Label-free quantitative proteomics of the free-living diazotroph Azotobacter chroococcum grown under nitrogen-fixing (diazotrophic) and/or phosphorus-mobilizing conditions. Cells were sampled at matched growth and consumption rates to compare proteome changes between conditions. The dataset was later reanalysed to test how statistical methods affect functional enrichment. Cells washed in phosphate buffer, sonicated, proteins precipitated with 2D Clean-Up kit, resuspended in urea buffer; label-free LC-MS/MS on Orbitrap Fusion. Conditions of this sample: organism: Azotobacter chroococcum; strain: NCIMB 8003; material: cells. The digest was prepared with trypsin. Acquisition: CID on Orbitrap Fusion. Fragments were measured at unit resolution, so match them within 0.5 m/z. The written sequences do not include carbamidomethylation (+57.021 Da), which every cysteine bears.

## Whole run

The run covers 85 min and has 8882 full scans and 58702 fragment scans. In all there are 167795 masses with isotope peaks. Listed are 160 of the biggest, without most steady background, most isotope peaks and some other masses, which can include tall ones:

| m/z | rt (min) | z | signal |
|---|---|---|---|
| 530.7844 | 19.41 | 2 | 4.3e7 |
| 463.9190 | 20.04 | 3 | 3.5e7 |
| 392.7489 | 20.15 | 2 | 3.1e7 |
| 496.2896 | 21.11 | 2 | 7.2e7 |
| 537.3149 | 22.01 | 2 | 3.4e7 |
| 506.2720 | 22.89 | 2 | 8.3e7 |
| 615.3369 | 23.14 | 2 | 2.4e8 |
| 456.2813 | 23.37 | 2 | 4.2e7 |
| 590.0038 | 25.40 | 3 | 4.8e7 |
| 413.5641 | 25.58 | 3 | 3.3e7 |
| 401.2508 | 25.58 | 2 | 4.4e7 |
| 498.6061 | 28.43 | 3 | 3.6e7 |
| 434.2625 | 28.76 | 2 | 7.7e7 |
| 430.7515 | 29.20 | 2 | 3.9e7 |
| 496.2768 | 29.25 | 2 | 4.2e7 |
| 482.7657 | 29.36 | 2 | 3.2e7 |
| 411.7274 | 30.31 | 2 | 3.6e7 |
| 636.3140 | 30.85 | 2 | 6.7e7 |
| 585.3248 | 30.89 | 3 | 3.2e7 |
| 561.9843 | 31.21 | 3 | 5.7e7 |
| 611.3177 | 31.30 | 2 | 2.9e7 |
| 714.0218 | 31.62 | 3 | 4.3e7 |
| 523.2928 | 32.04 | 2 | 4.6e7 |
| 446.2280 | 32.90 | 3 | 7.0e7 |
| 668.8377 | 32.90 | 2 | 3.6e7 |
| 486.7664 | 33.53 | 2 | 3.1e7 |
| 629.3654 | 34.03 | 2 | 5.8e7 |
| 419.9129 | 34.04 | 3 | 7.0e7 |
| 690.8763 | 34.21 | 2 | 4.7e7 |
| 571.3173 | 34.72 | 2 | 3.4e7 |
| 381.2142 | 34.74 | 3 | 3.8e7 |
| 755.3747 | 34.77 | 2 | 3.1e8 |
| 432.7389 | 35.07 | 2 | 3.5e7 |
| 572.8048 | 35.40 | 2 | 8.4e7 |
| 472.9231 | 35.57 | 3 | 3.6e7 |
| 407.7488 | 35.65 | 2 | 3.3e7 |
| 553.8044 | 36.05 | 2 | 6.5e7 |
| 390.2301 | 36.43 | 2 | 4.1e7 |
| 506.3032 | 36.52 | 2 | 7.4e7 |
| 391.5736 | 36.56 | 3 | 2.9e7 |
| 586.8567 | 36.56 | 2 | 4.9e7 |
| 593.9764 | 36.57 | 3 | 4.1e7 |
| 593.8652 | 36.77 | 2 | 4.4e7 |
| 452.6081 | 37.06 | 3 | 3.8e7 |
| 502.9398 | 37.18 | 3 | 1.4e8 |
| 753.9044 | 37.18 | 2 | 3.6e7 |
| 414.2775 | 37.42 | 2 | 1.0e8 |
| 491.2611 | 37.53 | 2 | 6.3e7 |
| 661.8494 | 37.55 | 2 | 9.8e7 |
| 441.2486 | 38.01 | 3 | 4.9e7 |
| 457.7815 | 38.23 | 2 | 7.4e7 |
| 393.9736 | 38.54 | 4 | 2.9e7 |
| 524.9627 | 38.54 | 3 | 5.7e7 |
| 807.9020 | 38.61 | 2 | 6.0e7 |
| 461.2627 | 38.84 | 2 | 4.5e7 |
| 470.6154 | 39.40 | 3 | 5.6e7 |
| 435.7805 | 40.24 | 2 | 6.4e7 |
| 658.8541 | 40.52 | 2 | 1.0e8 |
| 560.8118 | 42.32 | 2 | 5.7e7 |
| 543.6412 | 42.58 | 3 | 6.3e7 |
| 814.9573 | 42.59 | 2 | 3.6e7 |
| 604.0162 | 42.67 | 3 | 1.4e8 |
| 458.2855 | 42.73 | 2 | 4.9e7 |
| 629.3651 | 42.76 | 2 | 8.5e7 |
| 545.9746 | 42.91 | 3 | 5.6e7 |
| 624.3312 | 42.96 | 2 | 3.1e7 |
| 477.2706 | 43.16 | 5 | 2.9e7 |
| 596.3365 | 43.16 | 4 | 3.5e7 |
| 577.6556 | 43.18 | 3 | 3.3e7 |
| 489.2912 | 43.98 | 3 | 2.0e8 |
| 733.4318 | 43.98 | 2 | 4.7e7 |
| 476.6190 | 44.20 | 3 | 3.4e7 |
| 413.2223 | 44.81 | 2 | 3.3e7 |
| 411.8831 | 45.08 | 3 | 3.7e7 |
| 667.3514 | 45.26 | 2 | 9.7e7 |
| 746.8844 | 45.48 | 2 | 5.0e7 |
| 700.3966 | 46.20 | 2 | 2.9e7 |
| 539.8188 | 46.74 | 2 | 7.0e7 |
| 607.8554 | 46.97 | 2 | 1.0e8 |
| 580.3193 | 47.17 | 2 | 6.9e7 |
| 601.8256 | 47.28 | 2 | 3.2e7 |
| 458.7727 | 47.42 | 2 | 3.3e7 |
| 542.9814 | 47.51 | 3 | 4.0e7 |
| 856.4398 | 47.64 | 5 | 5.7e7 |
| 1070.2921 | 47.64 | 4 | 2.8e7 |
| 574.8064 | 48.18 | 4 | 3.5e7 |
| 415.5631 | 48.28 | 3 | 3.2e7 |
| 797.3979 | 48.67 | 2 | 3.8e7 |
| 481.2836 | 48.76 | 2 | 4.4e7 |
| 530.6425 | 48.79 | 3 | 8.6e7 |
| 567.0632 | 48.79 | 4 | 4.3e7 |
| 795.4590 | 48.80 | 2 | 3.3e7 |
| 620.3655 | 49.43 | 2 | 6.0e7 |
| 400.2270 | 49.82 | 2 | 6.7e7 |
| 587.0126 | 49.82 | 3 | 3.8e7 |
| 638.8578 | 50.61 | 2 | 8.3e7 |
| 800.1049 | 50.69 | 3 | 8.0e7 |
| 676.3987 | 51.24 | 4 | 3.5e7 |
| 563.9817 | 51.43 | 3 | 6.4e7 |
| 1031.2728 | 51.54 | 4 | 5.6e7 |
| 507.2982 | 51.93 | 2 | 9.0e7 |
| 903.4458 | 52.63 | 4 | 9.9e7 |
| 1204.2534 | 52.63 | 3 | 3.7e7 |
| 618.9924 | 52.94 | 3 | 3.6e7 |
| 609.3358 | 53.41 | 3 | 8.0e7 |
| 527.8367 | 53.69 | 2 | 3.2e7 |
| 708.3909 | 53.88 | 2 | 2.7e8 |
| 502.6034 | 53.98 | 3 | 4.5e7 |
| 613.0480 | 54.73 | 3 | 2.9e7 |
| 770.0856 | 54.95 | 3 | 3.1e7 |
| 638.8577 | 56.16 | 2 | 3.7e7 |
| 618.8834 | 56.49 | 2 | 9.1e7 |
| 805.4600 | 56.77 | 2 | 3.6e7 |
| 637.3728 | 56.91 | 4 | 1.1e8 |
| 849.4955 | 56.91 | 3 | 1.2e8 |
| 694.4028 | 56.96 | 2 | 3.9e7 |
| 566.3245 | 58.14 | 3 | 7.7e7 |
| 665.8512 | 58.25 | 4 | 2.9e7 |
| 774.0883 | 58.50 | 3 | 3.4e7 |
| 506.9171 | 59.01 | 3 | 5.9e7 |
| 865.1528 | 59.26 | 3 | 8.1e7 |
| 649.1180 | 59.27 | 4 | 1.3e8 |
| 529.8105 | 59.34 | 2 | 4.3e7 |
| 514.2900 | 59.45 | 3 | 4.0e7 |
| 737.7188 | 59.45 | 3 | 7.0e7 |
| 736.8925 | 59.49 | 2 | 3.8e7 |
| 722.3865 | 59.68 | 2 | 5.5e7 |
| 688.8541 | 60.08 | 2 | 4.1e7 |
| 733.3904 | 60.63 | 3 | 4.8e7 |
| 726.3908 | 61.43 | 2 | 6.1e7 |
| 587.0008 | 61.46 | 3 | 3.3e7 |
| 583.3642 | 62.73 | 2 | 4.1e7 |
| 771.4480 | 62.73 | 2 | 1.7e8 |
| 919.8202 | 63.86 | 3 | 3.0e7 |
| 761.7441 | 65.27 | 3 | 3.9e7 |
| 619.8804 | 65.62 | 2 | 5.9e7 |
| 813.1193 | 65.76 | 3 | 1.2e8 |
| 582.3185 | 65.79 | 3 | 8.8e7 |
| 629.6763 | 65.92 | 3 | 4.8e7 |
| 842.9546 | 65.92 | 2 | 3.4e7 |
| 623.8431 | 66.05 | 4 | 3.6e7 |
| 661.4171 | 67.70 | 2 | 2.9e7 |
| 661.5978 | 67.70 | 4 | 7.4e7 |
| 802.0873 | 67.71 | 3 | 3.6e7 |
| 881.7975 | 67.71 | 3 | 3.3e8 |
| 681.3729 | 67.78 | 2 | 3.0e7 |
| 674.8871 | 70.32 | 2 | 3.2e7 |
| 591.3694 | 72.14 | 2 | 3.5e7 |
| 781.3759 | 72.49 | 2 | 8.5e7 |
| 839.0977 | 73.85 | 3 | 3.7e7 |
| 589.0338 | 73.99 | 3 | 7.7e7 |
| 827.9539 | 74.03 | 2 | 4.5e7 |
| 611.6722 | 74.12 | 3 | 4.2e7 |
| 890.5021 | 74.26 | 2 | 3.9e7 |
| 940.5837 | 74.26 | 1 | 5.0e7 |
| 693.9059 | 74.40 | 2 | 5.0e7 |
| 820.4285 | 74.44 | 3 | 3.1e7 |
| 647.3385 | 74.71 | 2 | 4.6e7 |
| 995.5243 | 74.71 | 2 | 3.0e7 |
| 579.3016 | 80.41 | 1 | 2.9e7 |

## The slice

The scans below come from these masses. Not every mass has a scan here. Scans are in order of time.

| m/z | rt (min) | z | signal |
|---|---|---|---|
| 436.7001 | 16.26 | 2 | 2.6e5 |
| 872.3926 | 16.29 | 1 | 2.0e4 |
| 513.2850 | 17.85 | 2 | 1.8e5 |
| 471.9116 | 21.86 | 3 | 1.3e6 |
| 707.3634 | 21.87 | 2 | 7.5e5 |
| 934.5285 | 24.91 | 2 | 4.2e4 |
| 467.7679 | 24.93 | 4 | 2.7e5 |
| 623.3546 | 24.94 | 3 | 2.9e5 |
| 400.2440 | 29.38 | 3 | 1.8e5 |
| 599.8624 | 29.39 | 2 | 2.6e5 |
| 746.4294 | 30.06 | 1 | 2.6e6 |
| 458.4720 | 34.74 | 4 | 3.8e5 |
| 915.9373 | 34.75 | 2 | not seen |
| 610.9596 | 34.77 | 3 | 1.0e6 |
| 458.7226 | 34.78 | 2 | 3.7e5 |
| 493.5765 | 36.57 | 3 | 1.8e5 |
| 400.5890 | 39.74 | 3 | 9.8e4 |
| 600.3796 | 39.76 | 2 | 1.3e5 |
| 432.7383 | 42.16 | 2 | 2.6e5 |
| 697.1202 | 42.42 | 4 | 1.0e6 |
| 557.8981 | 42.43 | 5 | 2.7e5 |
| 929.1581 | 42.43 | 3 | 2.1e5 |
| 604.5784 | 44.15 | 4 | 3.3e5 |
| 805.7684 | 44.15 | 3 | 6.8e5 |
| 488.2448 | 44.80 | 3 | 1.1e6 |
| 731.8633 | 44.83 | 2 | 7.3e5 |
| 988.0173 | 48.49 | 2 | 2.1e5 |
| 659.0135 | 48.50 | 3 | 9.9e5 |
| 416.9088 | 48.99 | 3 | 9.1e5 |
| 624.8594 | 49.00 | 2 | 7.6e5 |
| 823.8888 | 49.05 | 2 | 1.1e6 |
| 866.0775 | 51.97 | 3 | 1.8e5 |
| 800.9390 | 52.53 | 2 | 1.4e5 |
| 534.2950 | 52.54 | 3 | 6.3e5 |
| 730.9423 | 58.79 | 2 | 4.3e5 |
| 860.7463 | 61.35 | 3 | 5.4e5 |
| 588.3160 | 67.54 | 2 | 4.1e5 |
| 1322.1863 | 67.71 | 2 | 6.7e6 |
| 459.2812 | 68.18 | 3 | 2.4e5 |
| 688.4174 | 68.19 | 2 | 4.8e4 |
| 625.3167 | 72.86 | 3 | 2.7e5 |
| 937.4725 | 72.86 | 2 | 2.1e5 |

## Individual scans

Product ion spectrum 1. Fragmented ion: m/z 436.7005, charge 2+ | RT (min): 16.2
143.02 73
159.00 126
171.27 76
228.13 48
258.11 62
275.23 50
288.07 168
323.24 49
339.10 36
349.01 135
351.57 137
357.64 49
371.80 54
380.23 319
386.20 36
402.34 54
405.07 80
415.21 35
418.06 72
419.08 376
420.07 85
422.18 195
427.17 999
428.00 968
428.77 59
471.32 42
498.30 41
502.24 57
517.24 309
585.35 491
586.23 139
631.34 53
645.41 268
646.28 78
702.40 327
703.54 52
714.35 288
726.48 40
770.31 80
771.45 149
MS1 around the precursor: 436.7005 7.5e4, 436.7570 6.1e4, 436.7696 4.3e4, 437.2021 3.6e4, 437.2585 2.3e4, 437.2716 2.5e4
Proposed peptide: TGEYM[Oxidation]QK [99%]
Peak labels:
ion	m/z
y2 +QK	275.23
y3 +M[Oxidation]	422.18
y4 +Y	585.35
y5 +E	714.35
y5^2+	357.64
y6 +G	771.45
y6^2+	386.20
b2 +TG	159.00
b3 +E	288.07
y2-17	258.11
y4 M+1	586.23

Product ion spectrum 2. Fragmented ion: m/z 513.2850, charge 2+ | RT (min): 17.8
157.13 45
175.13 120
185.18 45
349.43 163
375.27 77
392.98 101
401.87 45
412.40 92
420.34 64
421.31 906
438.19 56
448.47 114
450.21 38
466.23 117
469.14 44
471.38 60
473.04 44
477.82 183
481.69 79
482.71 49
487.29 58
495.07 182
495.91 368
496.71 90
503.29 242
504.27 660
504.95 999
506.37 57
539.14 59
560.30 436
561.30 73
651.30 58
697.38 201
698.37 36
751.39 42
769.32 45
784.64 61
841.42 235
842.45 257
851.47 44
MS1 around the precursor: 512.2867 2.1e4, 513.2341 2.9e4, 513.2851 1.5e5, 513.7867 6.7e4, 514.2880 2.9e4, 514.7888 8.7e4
Proposed peptide: AIGSHGQTVR [99%]
Peak labels:
ion	m/z
y1 +R	175.13
y3 +TV	375.27
y4 +Q	503.29
y5 +G	560.30
y6 +H	697.38
y6^2+	349.43
y7^2+ +S	392.98
y8 +G	841.42
y8^2+	421.31
y9^2+ +I	477.82
b2 +AI	185.18
b5 +GSH	466.23
b7 +GQ	651.30
b9 +TV	851.47
y8-18^2+	412.40
precursor-18^2+	504.27
y5 M+1	561.30
y6 M+1	698.37

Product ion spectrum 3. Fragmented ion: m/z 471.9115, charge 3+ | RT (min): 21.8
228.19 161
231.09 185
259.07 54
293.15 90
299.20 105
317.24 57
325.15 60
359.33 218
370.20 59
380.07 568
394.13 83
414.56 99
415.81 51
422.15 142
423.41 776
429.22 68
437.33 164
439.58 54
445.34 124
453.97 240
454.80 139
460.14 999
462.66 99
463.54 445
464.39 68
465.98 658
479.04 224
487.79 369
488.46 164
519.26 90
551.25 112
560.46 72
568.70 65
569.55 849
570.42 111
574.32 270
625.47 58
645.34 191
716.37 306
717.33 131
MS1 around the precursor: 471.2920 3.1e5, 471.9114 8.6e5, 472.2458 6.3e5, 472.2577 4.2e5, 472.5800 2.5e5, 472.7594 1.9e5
Proposed peptide: EFYEKPTSERK [90%]
Peak labels:
ion	m/z
y4	519.26
y6^2+ +PT	359.33
y7^2+ +K	423.41
y8^2+ +E	487.79
y9^2+ +Y	569.55
y9^3+	380.07
y10^3+ +F	429.22
y9-18^2+	560.46
b2-18	259.07
b3-18	422.15
b4-18	551.25
b10-18^2+	625.47
precursor-18^3+	465.98

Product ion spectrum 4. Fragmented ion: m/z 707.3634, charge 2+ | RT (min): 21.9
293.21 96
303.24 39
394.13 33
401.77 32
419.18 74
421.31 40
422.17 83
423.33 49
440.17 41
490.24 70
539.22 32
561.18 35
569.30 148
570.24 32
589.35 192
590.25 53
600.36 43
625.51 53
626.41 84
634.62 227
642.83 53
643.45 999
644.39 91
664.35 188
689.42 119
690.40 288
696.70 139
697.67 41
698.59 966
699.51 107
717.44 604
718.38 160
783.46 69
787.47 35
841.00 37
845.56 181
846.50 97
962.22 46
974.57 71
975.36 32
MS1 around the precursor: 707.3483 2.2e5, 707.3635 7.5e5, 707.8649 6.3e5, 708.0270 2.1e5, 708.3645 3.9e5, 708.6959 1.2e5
Proposed peptide: EFYEKPTSERK [99%]
Peak labels:
ion	m/z
y2 +RK	303.24
y6	717.44
y7 +K	845.56
y8 +E	974.57
y10^2+ +FY	642.83
b3 +EFY	440.17
b4 +E	569.30
b3-18	422.17
precursor-18^2+	698.59
b4 M+1	570.24
y6 M+1	718.38
y7 M+1	846.50

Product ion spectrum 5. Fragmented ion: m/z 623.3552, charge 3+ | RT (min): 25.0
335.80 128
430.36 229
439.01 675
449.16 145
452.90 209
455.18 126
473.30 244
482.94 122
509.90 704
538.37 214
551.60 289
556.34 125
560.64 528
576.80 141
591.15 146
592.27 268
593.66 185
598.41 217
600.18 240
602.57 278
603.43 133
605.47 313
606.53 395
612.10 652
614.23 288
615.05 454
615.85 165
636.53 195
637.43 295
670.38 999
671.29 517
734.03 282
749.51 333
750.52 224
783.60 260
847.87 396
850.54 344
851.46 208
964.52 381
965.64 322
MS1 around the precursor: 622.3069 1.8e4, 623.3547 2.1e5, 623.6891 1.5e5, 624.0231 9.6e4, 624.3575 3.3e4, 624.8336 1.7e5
Proposed peptide: RQAVTNPHNTLYAVKR [99%]
Peak labels:
ion	m/z
y4	473.30
y5 +Y	636.53
y6 +L	749.51
y7 +T	850.54
y8 +N	964.52
y8^2+	482.94
y10^2+ +PH	600.18
b5	556.34
b6 +N	670.38
b6^2+	335.80
b8^2+ +PH	452.90
b9^2+ +N	509.90
b10^2+ +T	560.64
b13^2+ +LYA	734.03
b15^2+ +VK	847.87
b5-18	538.37
y9^2+ or b10-18^2+	551.60
b14^2+ or y14-18^2+	783.60
b6 M+1	671.29
y7 M+1	851.46

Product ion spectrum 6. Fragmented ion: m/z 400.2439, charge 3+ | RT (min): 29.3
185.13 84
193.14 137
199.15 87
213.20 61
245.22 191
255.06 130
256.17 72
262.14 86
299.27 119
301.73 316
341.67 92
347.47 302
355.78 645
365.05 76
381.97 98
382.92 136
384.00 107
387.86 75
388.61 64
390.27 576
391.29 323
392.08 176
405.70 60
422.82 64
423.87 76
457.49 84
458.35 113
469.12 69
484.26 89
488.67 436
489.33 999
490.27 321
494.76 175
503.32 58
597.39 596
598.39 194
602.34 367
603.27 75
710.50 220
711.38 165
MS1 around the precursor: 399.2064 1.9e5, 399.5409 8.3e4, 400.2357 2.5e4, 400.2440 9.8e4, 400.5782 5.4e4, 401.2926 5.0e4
Proposed peptide: RVNGGLLVQSR [99%]
Peak labels:
ion	m/z
y2 +SR	262.14
y3 +Q	390.27
y4 +V	489.33
y5 +L	602.34
y5^2+	301.73
b5	484.26
b6 +L	597.39
b6^2+	299.27
b7 +L	710.50
b7^2+	355.78
y4^2+ or y2-17	245.22
y4 M+1	490.27
b6 M+1	598.39
y5 M+1	603.27

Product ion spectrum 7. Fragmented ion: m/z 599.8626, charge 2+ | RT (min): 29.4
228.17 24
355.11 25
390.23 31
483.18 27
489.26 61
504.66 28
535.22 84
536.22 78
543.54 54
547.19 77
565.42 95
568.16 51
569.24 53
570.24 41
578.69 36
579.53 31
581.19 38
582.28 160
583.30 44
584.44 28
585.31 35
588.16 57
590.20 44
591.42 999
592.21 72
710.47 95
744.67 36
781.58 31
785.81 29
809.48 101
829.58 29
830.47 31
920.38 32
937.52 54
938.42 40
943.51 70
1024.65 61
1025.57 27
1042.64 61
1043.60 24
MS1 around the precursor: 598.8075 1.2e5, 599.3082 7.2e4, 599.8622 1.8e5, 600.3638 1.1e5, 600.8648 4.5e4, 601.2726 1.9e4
The same neutral mass as scan 6, in a different charge state and at about the same time. Shared peaks include scan 6's b7, y3 and y4.
Proposed peptide: RVNGGLLVQSR [99%]
Peak labels:
ion	m/z
y3 +QSR	390.23
y4 +V	489.26
y8	829.58
y9 +N	943.51
y10 +V	1042.64
b7	710.47
b8 +V	809.48
b9 +Q	937.52
y5-17	585.31
a2	228.17
b9 M+1	938.42
y10 M+1	1043.60

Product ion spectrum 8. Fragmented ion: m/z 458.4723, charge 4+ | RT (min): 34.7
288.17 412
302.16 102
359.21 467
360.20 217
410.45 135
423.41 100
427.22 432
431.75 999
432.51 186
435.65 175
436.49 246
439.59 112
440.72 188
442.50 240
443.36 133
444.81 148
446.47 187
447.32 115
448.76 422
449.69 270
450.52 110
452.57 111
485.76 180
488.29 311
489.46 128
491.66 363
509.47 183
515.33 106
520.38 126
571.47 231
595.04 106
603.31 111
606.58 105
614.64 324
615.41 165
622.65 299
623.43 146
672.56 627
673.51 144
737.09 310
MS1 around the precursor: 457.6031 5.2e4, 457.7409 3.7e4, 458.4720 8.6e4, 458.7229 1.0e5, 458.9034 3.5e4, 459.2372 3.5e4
Proposed peptide: FEQHHGIEYSDEALR [99%]
Peak labels:
ion	m/z
y2 +LR	288.17
y3 +A	359.21
y4 +E	488.29
y5 +D	603.31
y7^2+ +YS	427.22
b9^2+	571.47
b10^2+ +S	614.64
b11^2+ +D	672.56
b11^3+	448.76
b12^2+ +E	737.09
y8^2+ or b12^3+	491.66
y4 M+1	489.46

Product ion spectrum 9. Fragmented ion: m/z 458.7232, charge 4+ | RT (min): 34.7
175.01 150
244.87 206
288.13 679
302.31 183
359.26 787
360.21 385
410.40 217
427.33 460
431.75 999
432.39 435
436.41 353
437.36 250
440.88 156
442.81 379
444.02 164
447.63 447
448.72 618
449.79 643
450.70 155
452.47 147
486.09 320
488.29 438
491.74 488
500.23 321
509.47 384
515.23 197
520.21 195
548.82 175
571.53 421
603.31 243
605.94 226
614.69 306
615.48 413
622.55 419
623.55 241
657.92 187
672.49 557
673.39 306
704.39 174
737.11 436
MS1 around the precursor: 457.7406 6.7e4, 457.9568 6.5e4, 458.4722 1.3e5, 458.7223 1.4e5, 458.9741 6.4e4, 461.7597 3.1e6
Proposed peptide: FEQHHGIEYSDEALR with an M+1 precursor [99%]
Peak labels:
ion	m/z
y1 +R	175.01
y2 +L	288.13
y3 +A	359.26
y4 +E	488.29
y4^2+	244.87
y5 +D	603.31
y5^2+	302.31
y7^2+ +YS	427.33
b9^2+	571.53
b10^2+ +S	614.69
b10^3+	410.40
b11^2+ +D	672.49
b11^3+	448.72
b12^2+ +E	737.11
b13^3+ +A	515.23
b10-18^2+	605.94
y8^2+ or b12^3+	491.74

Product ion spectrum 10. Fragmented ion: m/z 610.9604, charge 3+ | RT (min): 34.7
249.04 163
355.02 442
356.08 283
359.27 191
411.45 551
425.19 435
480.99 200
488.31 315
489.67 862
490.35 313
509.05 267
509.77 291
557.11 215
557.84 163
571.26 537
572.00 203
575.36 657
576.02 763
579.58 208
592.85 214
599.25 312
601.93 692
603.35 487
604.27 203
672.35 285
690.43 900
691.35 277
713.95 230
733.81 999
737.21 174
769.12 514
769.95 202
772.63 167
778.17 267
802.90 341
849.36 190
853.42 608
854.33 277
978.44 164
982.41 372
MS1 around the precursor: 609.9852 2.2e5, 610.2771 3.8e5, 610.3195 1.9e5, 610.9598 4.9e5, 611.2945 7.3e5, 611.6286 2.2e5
Same neutral mass as scan 8, at another charge and at about the same time. Recurring here: scan 8's b9^2+, b12^2+, y3, y4 and y5.
Proposed peptide: FEQHHGIEYSDEALR [99%]
Peak labels:
ion	m/z
y3 +ALR	359.27
y4 +E	488.31
y5 +D	603.35
y6 +S	690.43
y7 +Y	853.42
y8 +E	982.41
y12^2+	713.95
y13^2+ +Q	778.17
b7	849.36
b7^2+	425.19
b8 +E	978.44
b8^2+	489.67
b9^2+ +Y	571.26
b12^2+ +SDE	737.21
b13^2+ +A	772.63
b11^2+ or y6-18	672.35
y5 M+1	604.27
y6 M+1	691.35
y7 M+1	854.33

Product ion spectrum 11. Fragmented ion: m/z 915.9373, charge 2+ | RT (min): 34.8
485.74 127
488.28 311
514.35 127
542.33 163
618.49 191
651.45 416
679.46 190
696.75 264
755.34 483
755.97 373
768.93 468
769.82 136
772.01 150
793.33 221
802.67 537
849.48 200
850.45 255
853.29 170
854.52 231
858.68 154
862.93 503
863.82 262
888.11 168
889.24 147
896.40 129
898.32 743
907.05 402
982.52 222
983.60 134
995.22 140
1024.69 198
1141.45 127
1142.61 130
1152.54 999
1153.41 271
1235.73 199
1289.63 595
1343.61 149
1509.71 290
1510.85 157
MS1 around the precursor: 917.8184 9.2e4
Same neutral mass as scan 10, at another charge and at about the same time. Shared peaks include scan 10's b7, y4, y7 and y8.
Proposed peptide: FEQHHGIEYSDEALR [99%]
Peak labels:
ion	m/z
y4	488.28
y7 +YSD	853.29
y8 +E	982.52
y10 +GI	1152.54
y11 +H	1289.63
b4	542.33
b5 +H	679.46
b7 +GI	849.48
b9 +EY	1141.45
b11 +SD	1343.61
a4	514.35
precursor-18^2+	907.05
y8 M+1	983.60
y10 M+1	1153.41

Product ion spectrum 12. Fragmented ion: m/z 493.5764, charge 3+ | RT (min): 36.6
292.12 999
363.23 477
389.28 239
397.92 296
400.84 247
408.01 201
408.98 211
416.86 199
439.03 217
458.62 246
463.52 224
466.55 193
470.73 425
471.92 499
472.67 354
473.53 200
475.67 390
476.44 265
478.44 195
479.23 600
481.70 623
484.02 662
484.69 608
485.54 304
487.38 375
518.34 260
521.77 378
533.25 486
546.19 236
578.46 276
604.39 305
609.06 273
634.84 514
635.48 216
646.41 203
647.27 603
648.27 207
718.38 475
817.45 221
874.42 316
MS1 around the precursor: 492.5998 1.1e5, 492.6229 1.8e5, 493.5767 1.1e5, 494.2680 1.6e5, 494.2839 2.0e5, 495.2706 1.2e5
Proposed peptide: WKQELM[Oxidation]EEVDR [95%]
Peak labels:
ion	m/z
y3 +VDR	389.28
y4 +E	518.34
y5 +E	647.27
y6^2+ +M[Oxidation]	397.92
b6^2+	416.86
b7^2+ +E	481.70
b8^2+ +E	546.19
y5 M+1	648.27

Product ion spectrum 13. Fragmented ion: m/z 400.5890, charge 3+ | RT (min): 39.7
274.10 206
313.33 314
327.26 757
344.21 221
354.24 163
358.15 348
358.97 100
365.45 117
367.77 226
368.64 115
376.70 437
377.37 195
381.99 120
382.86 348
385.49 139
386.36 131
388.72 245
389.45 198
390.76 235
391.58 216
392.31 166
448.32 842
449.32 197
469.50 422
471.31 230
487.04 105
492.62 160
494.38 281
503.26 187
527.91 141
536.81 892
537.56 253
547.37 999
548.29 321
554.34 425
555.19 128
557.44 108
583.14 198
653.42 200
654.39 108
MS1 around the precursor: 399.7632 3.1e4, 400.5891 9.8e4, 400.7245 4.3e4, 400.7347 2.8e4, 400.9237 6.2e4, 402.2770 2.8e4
Proposed peptide: KLPTNVVSLTK [90%]
Peak labels:
ion	m/z
y4	448.32
y5 +V	547.37
y5^2+	274.10
y10^2+	536.81
b5	554.34
b6 +V	653.42
b6^2+	327.26
b7^2+ +V	376.70
y4 M+1	449.32
y5 M+1	548.29
b5 M+1	555.19
b6 M+1	654.39

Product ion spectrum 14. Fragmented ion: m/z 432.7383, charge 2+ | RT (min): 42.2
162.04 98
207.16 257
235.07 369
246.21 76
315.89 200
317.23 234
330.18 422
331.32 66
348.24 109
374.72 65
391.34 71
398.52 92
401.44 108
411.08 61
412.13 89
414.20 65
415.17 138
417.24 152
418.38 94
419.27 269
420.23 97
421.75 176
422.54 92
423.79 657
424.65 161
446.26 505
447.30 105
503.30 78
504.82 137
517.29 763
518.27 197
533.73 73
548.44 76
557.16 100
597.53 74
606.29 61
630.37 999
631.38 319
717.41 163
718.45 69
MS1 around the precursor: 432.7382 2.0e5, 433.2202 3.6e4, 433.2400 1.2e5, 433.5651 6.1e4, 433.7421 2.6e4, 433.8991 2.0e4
Proposed peptide: FSLAEAAR [99%]
Peak labels:
ion	m/z
y2 +AR	246.21
y3 +A	317.23
y4 +E	446.26
y5 +A	517.29
y6 +L	630.37
y6^2+	315.89
y7 +S	717.41
b2 +FS	235.07
b3 +L	348.24
b4 +A	419.27
b5 +E	548.44
b3-18	330.18
a2	207.16
a4	391.34
precursor-18^2+	423.79
b4 M+1	420.23
y4 M+1	447.30
y5 M+1	518.27
y6 M+1	631.38
y7 M+1	718.45

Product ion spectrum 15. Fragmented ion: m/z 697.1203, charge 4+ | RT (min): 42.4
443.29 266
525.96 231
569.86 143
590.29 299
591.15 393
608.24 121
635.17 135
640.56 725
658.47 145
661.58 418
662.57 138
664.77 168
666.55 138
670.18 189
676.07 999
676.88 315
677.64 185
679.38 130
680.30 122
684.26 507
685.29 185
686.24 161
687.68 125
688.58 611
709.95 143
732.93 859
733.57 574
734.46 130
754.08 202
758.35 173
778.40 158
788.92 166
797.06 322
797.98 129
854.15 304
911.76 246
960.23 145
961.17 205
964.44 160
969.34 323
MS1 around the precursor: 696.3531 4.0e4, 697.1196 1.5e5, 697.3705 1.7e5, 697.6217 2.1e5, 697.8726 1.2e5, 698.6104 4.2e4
Proposed peptide: KSQVFSTADDNQNAVTIHVLQGERK [99%]
Peak labels:
ion	m/z
y12^2+	676.07
y14^2+ +QN	797.06
y16^2+ +DN	911.76
y16^3+	608.24
y17^2+ +D	969.34
y18^3+ +A	670.18
b4	443.29
b5 +F	590.29
b7 +ST	778.40
b9 +AD	964.44
b12^2+ +DNQ	661.58
b14^2+ +NA	754.08
y11^2+ or y17-18^3+	640.56
y13^2+ or y20^3+	732.93
y15^2+ or b16^2+	854.15

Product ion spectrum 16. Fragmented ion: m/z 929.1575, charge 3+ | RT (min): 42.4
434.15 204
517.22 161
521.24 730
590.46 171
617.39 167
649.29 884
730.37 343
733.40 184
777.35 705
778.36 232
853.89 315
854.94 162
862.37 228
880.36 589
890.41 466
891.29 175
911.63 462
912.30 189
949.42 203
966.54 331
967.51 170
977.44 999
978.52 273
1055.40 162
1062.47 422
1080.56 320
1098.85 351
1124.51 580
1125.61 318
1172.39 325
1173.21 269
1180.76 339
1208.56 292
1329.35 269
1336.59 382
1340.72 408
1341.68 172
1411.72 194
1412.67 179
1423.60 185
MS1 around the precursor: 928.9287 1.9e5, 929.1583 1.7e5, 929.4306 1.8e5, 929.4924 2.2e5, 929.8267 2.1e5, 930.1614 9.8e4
Proposed peptide: KSQVFSTADDNQNAVTIHVLQGERK [99%]
Peak labels:
ion	m/z
y5	617.39
y6 +L	730.37
y8 +HV	966.54
y10 +TI	1180.76
y13^2+ +NAV	733.40
y16^2+ +DNQ	911.63
y19^2+ +TAD	1055.40
y20^2+ +S	1098.85
y21^2+ +F	1172.39
y24^2+ +SQV	1329.35
b5	590.46
y8-17	949.42
b16^2+ or y15^2+	853.89
y8 M+1	967.51

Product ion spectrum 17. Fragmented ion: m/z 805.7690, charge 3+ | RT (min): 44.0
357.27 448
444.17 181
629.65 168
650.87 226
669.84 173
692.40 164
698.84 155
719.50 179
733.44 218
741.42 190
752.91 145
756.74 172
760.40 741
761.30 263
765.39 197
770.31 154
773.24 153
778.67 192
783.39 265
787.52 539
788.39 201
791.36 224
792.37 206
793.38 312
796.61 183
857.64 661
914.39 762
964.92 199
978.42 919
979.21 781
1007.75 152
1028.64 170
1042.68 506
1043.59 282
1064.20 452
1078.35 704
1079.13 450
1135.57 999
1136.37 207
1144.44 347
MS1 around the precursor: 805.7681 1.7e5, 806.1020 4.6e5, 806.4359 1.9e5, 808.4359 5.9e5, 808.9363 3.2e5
Proposed peptide: VSNTLRESREQATQIIEQANK [99%]
Peak labels:
ion	m/z
y13^2+	765.39
y17^2+	1007.75
b8^2+	444.17
b11^2+ +REQ	650.87
b15^2+	857.64
b16^2+ +I	914.39
b17^2+ +E	978.42
b18^2+ +Q	1042.68
b19^2+ +A	1078.35
b20^2+ +N	1135.57
b7-17	783.39

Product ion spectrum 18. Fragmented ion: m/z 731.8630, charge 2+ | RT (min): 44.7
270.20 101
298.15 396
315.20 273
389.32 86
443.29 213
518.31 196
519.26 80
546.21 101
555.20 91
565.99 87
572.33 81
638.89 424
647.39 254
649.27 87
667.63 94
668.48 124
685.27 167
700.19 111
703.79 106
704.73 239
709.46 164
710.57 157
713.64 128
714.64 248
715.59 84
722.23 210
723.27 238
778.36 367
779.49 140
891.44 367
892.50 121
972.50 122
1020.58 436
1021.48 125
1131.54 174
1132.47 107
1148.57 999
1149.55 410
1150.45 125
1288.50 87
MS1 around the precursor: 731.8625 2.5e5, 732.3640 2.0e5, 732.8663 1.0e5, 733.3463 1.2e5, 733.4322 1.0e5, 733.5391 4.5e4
Relative to scan 12, the neutral mass is about 16.00 Da lighter. Recurring here: scan 12's y3, y4 and y5.
Proposed peptide: WKQELMEEVDR [99%]
Peak labels:
ion	m/z
y3 +VDR	389.32
y4 +E	518.31
y5 +E	647.39
y6 +M	778.36
y7 +L	891.44
y8 +E	1020.58
y9 +Q	1148.57
y10^2+ +K	638.89
b2 +WK	315.20
b3 +Q	443.29
b4 +E	572.33
b5 +L	685.27
b10	1288.50
y9-17	1131.54
y9-18^2+	565.99
b2-17	298.15
b4-17	555.20
y4 M+1	519.26
y6 M+1	779.49
y7 M+1	892.50
y8 M+1	1021.48
y9-17 M+1	1132.47
y9 M+1	1149.55

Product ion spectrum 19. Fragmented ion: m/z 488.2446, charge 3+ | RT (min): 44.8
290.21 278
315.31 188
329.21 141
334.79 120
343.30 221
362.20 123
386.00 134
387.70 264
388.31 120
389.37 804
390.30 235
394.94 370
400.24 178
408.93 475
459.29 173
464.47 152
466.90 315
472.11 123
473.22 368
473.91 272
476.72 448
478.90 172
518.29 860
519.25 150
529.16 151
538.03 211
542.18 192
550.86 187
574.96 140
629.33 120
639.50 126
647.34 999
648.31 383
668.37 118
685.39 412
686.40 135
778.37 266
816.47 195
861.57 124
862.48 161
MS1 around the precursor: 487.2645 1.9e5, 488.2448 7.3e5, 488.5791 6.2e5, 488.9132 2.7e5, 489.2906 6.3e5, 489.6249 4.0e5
The same neutral mass as scan 18, at another charge and at about the same time. Recurring here: scan 18's b5, y3, y4, y5 and y6.
Proposed peptide: WKQELMEEVDR [99%]
Peak labels:
ion	m/z
y2 +DR	290.21
y3 +V	389.37
y4 +E	518.29
y5 +E	647.34
y6 +M	778.37
y9^2+ +QEL	574.96
b5	685.39
b5^2+	343.30
b6 +M	816.47
b6^2+	408.93
b7^2+ +E	473.22
b8^2+ +E	538.03
b7-18^2+	464.47
b2 or y5-18^2+	315.31
y3 M+1	390.30
y4 M+1	519.25
y5 M+1	648.31
b5 M+1	686.40

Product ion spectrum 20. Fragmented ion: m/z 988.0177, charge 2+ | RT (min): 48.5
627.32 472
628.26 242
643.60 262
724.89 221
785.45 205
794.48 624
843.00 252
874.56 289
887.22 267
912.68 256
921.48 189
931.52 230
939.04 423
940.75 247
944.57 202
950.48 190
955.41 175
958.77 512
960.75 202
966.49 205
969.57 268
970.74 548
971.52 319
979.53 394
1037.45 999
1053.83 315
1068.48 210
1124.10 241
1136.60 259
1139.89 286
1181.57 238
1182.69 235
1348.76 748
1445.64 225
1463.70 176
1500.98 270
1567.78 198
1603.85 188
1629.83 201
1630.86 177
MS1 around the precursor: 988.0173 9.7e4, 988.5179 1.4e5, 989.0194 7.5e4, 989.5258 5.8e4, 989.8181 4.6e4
Proposed peptide: ANAVRDVLVNEYGVEGNR [90%]
Peak labels:
ion	m/z
y7	794.48
y9 +NE	1037.45
y10 +V	1136.60
y12 +VL	1348.76
y13 +D	1463.70
b6	627.32
b11	1181.57
b14 +YGV	1500.98
b15 +E	1629.83
b9-17	921.48
b6 M+1	628.26
b15 M+1	1630.86

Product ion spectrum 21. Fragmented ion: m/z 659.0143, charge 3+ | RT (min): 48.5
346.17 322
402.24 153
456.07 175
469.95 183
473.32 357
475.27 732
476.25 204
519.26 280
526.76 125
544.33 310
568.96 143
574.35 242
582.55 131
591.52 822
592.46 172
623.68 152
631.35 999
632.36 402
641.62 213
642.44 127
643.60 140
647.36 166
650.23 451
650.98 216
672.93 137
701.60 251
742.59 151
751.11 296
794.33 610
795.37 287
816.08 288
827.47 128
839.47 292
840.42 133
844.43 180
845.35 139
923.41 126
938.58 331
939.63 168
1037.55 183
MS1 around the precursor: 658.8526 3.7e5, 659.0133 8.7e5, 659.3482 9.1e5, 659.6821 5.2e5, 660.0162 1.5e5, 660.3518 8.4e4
Proposed peptide: ANAVRDVLVNEYGVEGNR [90%]
Peak labels:
ion	m/z
y3 +GNR	346.17
y4 +E	475.27
y5 +V	574.35
y6 +G	631.35
y7 +Y	794.33
y8 +E	923.41
y9 +N	1037.55
y9^2+	519.26
y10^2+ +V	568.96
b8	839.47
b9 +V	938.58
b9^2+	469.95
b10^2+ +N	526.76
b11^2+ +E	591.52
b12^2+ +Y	672.93
b13^2+ +G	701.60
b14^2+ +V	751.11
b11-18^2+	582.55
y4 M+1	476.25
y6 M+1	632.36
y7 M+1	795.37
b8 M+1	840.42
b9 M+1	939.63

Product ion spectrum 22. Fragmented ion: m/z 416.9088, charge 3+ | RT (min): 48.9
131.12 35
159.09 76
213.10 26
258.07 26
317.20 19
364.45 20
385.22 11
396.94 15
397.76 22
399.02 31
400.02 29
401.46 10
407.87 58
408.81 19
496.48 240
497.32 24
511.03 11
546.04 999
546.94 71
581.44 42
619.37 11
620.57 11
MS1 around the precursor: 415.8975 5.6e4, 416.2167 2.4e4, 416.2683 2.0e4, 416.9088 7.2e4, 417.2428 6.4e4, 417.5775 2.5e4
Proposed peptide: SAVGKLFNDLGK [99%]
Peak labels:
ion	m/z
y9^2+	496.48
y10^3+ +V	364.45
y11^2+ +A	581.44
b3 +SAV	258.07
a2	131.12
y10^2+ or y5	546.04

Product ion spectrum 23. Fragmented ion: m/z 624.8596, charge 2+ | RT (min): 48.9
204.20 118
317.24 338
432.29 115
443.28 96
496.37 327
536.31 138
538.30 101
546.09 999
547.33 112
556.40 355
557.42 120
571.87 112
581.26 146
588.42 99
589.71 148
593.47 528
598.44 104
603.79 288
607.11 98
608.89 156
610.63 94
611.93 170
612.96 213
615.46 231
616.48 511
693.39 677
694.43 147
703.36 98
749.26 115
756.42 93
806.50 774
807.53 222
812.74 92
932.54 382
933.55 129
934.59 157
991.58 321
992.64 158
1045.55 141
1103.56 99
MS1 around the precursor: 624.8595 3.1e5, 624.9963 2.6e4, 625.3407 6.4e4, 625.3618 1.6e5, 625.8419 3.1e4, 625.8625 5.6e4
Proposed peptide: SAVGKLFNDLGK [99%]
Peak labels:
ion	m/z
y2 +GK	204.20
y3 +L	317.24
y4 +D	432.29
y6 +FN	693.39
y7 +L	806.50
y8 +K	934.59
y9 +G	991.58
y9^2+	496.37
y10^2+ +V	546.09
b5	443.28
b6 +L	556.40
b7 +F	703.36
b9 +ND	932.54
b10 +L	1045.55
b6-18	538.30
b6 M+1	557.42
y6 M+1	694.43
y7 M+1	807.53
b9 M+1	933.55
y9 M+1	992.64

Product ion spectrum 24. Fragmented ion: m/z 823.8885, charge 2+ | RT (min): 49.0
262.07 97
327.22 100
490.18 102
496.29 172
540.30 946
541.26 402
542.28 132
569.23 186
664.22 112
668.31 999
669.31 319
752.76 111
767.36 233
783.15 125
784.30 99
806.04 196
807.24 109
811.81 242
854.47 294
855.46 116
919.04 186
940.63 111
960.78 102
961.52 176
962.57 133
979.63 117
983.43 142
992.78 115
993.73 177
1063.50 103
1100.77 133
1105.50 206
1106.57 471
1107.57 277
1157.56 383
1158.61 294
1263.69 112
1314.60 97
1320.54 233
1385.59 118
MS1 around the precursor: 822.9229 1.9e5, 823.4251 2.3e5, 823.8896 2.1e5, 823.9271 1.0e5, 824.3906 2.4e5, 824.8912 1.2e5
Proposed peptide: AAIAYCESIGDYASR [99%]
Peak labels:
ion	m/z
y2 +SR	262.07
y4 +YA	496.29
y6 +GD	668.31
y10	1157.56
y11 +Y	1320.54
y13^2+ +IA	752.76
b4	327.22
b12	1314.60
b13 +A	1385.59
b9-18	961.52
b5 or y9-18^2+	490.18
y6 M+1	669.31
b9-18 M+1	962.57
y10 M+1	1158.61

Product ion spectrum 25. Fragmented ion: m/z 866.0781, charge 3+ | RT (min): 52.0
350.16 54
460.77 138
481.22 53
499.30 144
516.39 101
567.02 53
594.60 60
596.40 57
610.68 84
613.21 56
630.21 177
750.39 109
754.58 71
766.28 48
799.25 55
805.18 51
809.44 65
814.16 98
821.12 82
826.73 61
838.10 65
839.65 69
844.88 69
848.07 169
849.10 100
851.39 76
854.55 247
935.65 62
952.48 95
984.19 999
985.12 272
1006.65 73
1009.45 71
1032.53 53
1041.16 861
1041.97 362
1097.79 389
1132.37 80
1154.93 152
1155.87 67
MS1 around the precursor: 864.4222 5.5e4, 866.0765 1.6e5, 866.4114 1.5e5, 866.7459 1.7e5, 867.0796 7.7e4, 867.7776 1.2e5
Proposed peptide: GGSSNINPQNM[Oxidation]FNSPDGLGFDKAGR [90%]
Peak labels:
ion	m/z
y7	750.39
y9^2+ +GL	460.77
y11 +PD	1132.37
y11^2+	567.02
y12^2+ +S	610.68
y15^2+ +M[Oxidation]FN	814.16
y17^2+ +QN	935.65
y18^2+ +P	984.19
y19^2+ +N	1041.16
y20^2+ +I	1097.79
y21^2+ +N	1154.93
y22^3+ +S	799.25
b6	516.39
b7 +N	630.21
b6-17	499.30
b7-17	613.21
b19^2+ or b10-17	952.48

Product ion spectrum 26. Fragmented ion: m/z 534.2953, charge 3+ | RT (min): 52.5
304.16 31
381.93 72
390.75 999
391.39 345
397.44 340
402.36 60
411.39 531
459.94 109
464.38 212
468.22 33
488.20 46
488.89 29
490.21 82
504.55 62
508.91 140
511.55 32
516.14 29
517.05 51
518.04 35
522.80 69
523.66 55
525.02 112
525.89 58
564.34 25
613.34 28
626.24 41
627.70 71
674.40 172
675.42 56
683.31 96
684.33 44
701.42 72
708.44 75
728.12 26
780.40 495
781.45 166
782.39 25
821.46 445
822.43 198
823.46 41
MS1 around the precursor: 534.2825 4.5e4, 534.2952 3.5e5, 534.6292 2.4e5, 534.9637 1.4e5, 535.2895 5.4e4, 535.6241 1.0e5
Proposed peptide: LRSGLFFPGSAYASK [99%]
Peak labels:
ion	m/z
y4	468.22
y6 +SA	626.24
y7 +G	683.31
y8 +P	780.40
y8^2+	390.75
y9^2+ +F	464.38
b6	674.40
b7 +F	821.46
b7^2+	411.39
b8^2+ +P	459.94
b14^2+	728.12
b6 M+1	675.42
y8 M+1	781.45
b7 M+1	822.43

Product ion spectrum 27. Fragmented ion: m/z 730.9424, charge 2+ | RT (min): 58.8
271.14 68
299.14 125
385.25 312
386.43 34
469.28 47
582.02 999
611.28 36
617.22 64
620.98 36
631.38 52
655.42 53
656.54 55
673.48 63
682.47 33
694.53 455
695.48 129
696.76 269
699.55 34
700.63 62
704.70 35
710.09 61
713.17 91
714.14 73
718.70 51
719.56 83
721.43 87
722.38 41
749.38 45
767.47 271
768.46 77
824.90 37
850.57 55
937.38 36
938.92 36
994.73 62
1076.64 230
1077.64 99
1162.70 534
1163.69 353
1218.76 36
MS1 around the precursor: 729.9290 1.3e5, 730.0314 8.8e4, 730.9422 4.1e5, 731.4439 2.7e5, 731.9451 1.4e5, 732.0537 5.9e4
Proposed peptide: GAAVPAGSGVPLVPIR [90%]
Peak labels:
ion	m/z
y3 +PIR	385.25
y6 +PLV	694.53
y8 +GV	850.57
y9^2+ +S	469.28
y10 +G	994.73
y12 +PA	1162.70
y12^2+	582.02
y13^2+ +V	631.38
b4	299.14
b8	611.28
b10 +GV	767.47
b13 +PLV	1076.64
b10-18	749.38
precursor-18^2+	721.43
y3 M+1	386.43
y6 M+1	695.48
b10 M+1	768.46
b13 M+1	1077.64
y12 M+1	1163.69

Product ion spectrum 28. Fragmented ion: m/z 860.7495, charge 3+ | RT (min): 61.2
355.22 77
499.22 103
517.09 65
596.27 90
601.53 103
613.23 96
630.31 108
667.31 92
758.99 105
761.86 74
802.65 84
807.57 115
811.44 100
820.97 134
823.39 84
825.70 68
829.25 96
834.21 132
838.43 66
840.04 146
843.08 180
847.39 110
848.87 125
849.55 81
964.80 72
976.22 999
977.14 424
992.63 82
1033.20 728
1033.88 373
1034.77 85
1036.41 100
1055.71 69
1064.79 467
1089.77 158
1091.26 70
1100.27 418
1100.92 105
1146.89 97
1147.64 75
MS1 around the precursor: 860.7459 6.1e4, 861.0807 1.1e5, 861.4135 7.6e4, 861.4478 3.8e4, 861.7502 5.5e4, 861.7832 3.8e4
Against scan 25, the neutral mass is about 15.99 Da lighter. The peaks in common include that scan's b7. Shifted by that mass, divided by the ion's charge: scan 25's y18^2+ to 976.22, y19^2+ to 1033.20, y20^2+ to 1089.77, y21^2+ to 1146.89.
Proposed peptide: GGSSNINPQNMFNSPDGLGFDKAGR [90%]
Peak labels:
ion	m/z
y13^2+	667.31
y18^2+	976.22
y19^2+ +N	1033.20
y20^2+ +I	1089.77
y21^2+ +N	1146.89
b7	630.31
b11	1100.27
y12-18^2+	601.53
b6-17	499.22
b9-17	838.43

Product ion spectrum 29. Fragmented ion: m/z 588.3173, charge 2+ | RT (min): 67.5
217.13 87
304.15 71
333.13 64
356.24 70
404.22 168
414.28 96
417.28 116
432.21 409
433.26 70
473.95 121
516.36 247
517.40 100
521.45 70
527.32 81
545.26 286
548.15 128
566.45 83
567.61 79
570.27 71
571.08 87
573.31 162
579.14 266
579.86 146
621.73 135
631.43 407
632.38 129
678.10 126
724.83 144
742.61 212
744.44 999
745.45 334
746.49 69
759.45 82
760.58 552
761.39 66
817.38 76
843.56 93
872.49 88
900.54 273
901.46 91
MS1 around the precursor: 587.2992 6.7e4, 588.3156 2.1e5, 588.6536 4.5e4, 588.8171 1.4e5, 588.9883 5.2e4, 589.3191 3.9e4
Proposed peptide: SGMGVLDVLER [99%]
Peak labels:
ion	m/z
y2 +ER	304.15
y3 +L	417.28
y4 +V	516.36
y5 +D	631.43
y6 +L	744.44
y7 +V	843.56
y8 +G	900.54
b4	333.13
b5 +V	432.21
b6 +L	545.26
b8 +DV	759.45
b9 +L	872.49
b5-18	414.28
b6-18	527.32
a5	404.22
precursor-18^2+	579.14
b5 M+1	433.26
y4 M+1	517.40
y5 M+1	632.38
y6 M+1	745.45
y8 M+1	901.46

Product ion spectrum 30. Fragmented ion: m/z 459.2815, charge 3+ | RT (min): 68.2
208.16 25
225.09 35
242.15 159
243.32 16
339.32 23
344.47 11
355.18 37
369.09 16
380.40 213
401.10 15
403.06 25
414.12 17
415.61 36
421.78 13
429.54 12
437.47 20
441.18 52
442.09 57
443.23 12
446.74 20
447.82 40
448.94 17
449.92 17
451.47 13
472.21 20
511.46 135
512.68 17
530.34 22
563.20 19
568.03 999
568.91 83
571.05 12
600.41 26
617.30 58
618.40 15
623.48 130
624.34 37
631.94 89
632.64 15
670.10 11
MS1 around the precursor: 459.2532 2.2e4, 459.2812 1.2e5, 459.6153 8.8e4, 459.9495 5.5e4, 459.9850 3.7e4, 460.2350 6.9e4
Proposed peptide: LQIFDPVKFIR [99%]
Peak labels:
ion	m/z
y6^2+	380.40
y8^2+ +FD	511.46
y9^2+ +I	568.03
y10^2+ +Q	631.94
b2 +LQ	242.15
b3 +I	355.18
b5 +FD	617.30
b2-17	225.09
b5 M+1	618.40

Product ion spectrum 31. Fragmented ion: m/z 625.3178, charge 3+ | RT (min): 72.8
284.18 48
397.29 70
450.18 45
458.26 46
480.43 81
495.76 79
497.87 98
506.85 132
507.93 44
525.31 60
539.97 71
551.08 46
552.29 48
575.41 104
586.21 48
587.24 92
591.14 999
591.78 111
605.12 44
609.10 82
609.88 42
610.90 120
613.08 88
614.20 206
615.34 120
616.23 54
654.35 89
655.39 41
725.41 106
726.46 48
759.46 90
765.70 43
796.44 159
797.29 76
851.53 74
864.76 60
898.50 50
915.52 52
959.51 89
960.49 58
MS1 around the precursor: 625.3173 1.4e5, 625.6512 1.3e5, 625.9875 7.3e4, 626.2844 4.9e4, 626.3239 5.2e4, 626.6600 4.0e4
Proposed peptide: ACLLENTLYAAEQLHQ [99%]
Peak labels:
ion	m/z
y2 +HQ	284.18
y3 +L	397.29
y4 +Q	525.31
y5 +E	654.35
y6 +A	725.41
y7 +A	796.44
y8 +Y	959.51
y8^2+	480.43
y13^2+	765.70
b4	458.26
b8	915.52
b9^2+ +Y	539.97
b10^2+ +A	575.41
b11^2+ +A	610.90
b8-17	898.50
b5 or y10^2+	587.24
y5 M+1	655.39
y6 M+1	726.46
y7 M+1	797.29
y8 M+1	960.49

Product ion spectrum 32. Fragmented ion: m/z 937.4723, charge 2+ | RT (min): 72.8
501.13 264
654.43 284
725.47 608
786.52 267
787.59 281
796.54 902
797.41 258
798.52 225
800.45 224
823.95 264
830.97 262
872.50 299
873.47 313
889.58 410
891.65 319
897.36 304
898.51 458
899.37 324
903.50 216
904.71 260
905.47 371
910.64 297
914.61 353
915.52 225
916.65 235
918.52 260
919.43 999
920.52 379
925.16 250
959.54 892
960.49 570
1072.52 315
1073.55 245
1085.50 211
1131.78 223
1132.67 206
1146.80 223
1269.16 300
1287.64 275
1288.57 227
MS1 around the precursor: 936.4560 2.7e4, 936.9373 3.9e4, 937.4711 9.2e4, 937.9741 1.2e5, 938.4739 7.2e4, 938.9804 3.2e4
The same neutral mass as scan 31, at another charge and at about the same time. The peaks in common include that scan's y5, y6, y7 and y8.
Proposed peptide: ACLLENTLYAAEQLHQ [90%]
Peak labels:
ion	m/z
y5	654.43
y6 +A	725.47
y7 +A	796.54
y8 +Y	959.54
y9 +L	1072.52
y11 +NT	1287.64
b8-17	898.51
y7 M+1	797.41
b8-17 M+1	899.37
y8 M+1	960.49
y9 M+1	1073.55
y11 M+1	1288.57

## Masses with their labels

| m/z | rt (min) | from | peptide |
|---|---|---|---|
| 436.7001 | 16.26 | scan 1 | TGEYM[Oxidation]QK |
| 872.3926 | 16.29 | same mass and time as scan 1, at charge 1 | TGEYM[Oxidation]QK |
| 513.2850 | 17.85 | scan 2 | AIGSHGQTVR |
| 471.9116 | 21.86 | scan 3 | EFYEKPTSERK |
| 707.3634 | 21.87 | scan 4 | EFYEKPTSERK |
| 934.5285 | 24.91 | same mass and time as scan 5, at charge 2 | RQAVTNPHNTLYAVKR |
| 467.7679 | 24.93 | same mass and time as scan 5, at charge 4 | RQAVTNPHNTLYAVKR |
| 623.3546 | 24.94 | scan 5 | RQAVTNPHNTLYAVKR |
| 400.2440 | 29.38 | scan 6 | RVNGGLLVQSR |
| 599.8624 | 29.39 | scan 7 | RVNGGLLVQSR |
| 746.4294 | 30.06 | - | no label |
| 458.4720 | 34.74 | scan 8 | FEQHHGIEYSDEALR |
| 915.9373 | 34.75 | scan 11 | FEQHHGIEYSDEALR |
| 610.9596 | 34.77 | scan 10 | FEQHHGIEYSDEALR |
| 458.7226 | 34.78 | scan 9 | FEQHHGIEYSDEALR with an M+1 precursor |
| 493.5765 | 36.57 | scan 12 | WKQELM[Oxidation]EEVDR |
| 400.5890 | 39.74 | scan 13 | KLPTNVVSLTK |
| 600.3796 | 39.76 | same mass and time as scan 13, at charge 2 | KLPTNVVSLTK |
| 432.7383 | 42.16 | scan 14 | FSLAEAAR |
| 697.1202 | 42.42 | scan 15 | KSQVFSTADDNQNAVTIHVLQGERK |
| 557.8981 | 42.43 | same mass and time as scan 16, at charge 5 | KSQVFSTADDNQNAVTIHVLQGERK |
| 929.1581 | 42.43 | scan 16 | KSQVFSTADDNQNAVTIHVLQGERK |
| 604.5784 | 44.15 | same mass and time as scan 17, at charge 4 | VSNTLRESREQATQIIEQANK |
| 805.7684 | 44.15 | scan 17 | VSNTLRESREQATQIIEQANK |
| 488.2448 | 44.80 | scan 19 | WKQELMEEVDR |
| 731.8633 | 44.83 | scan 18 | WKQELMEEVDR |
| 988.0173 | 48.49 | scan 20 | ANAVRDVLVNEYGVEGNR |
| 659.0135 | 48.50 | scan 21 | ANAVRDVLVNEYGVEGNR |
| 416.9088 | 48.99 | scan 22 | SAVGKLFNDLGK |
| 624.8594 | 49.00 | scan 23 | SAVGKLFNDLGK |
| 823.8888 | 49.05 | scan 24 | AAIAYCESIGDYASR |
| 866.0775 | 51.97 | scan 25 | GGSSNINPQNM[Oxidation]FNSPDGLGFDKAGR |
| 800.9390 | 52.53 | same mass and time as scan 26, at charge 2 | LRSGLFFPGSAYASK |
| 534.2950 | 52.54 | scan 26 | LRSGLFFPGSAYASK |
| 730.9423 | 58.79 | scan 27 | GAAVPAGSGVPLVPIR |
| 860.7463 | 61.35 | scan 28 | GGSSNINPQNMFNSPDGLGFDKAGR |
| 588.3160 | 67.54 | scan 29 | SGMGVLDVLER |
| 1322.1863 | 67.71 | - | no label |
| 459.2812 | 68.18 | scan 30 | LQIFDPVKFIR |
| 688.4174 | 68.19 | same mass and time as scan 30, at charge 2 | LQIFDPVKFIR |
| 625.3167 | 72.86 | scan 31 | ACLLENTLYAAEQLHQ |
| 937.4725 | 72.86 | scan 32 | ACLLENTLYAAEQLHQ |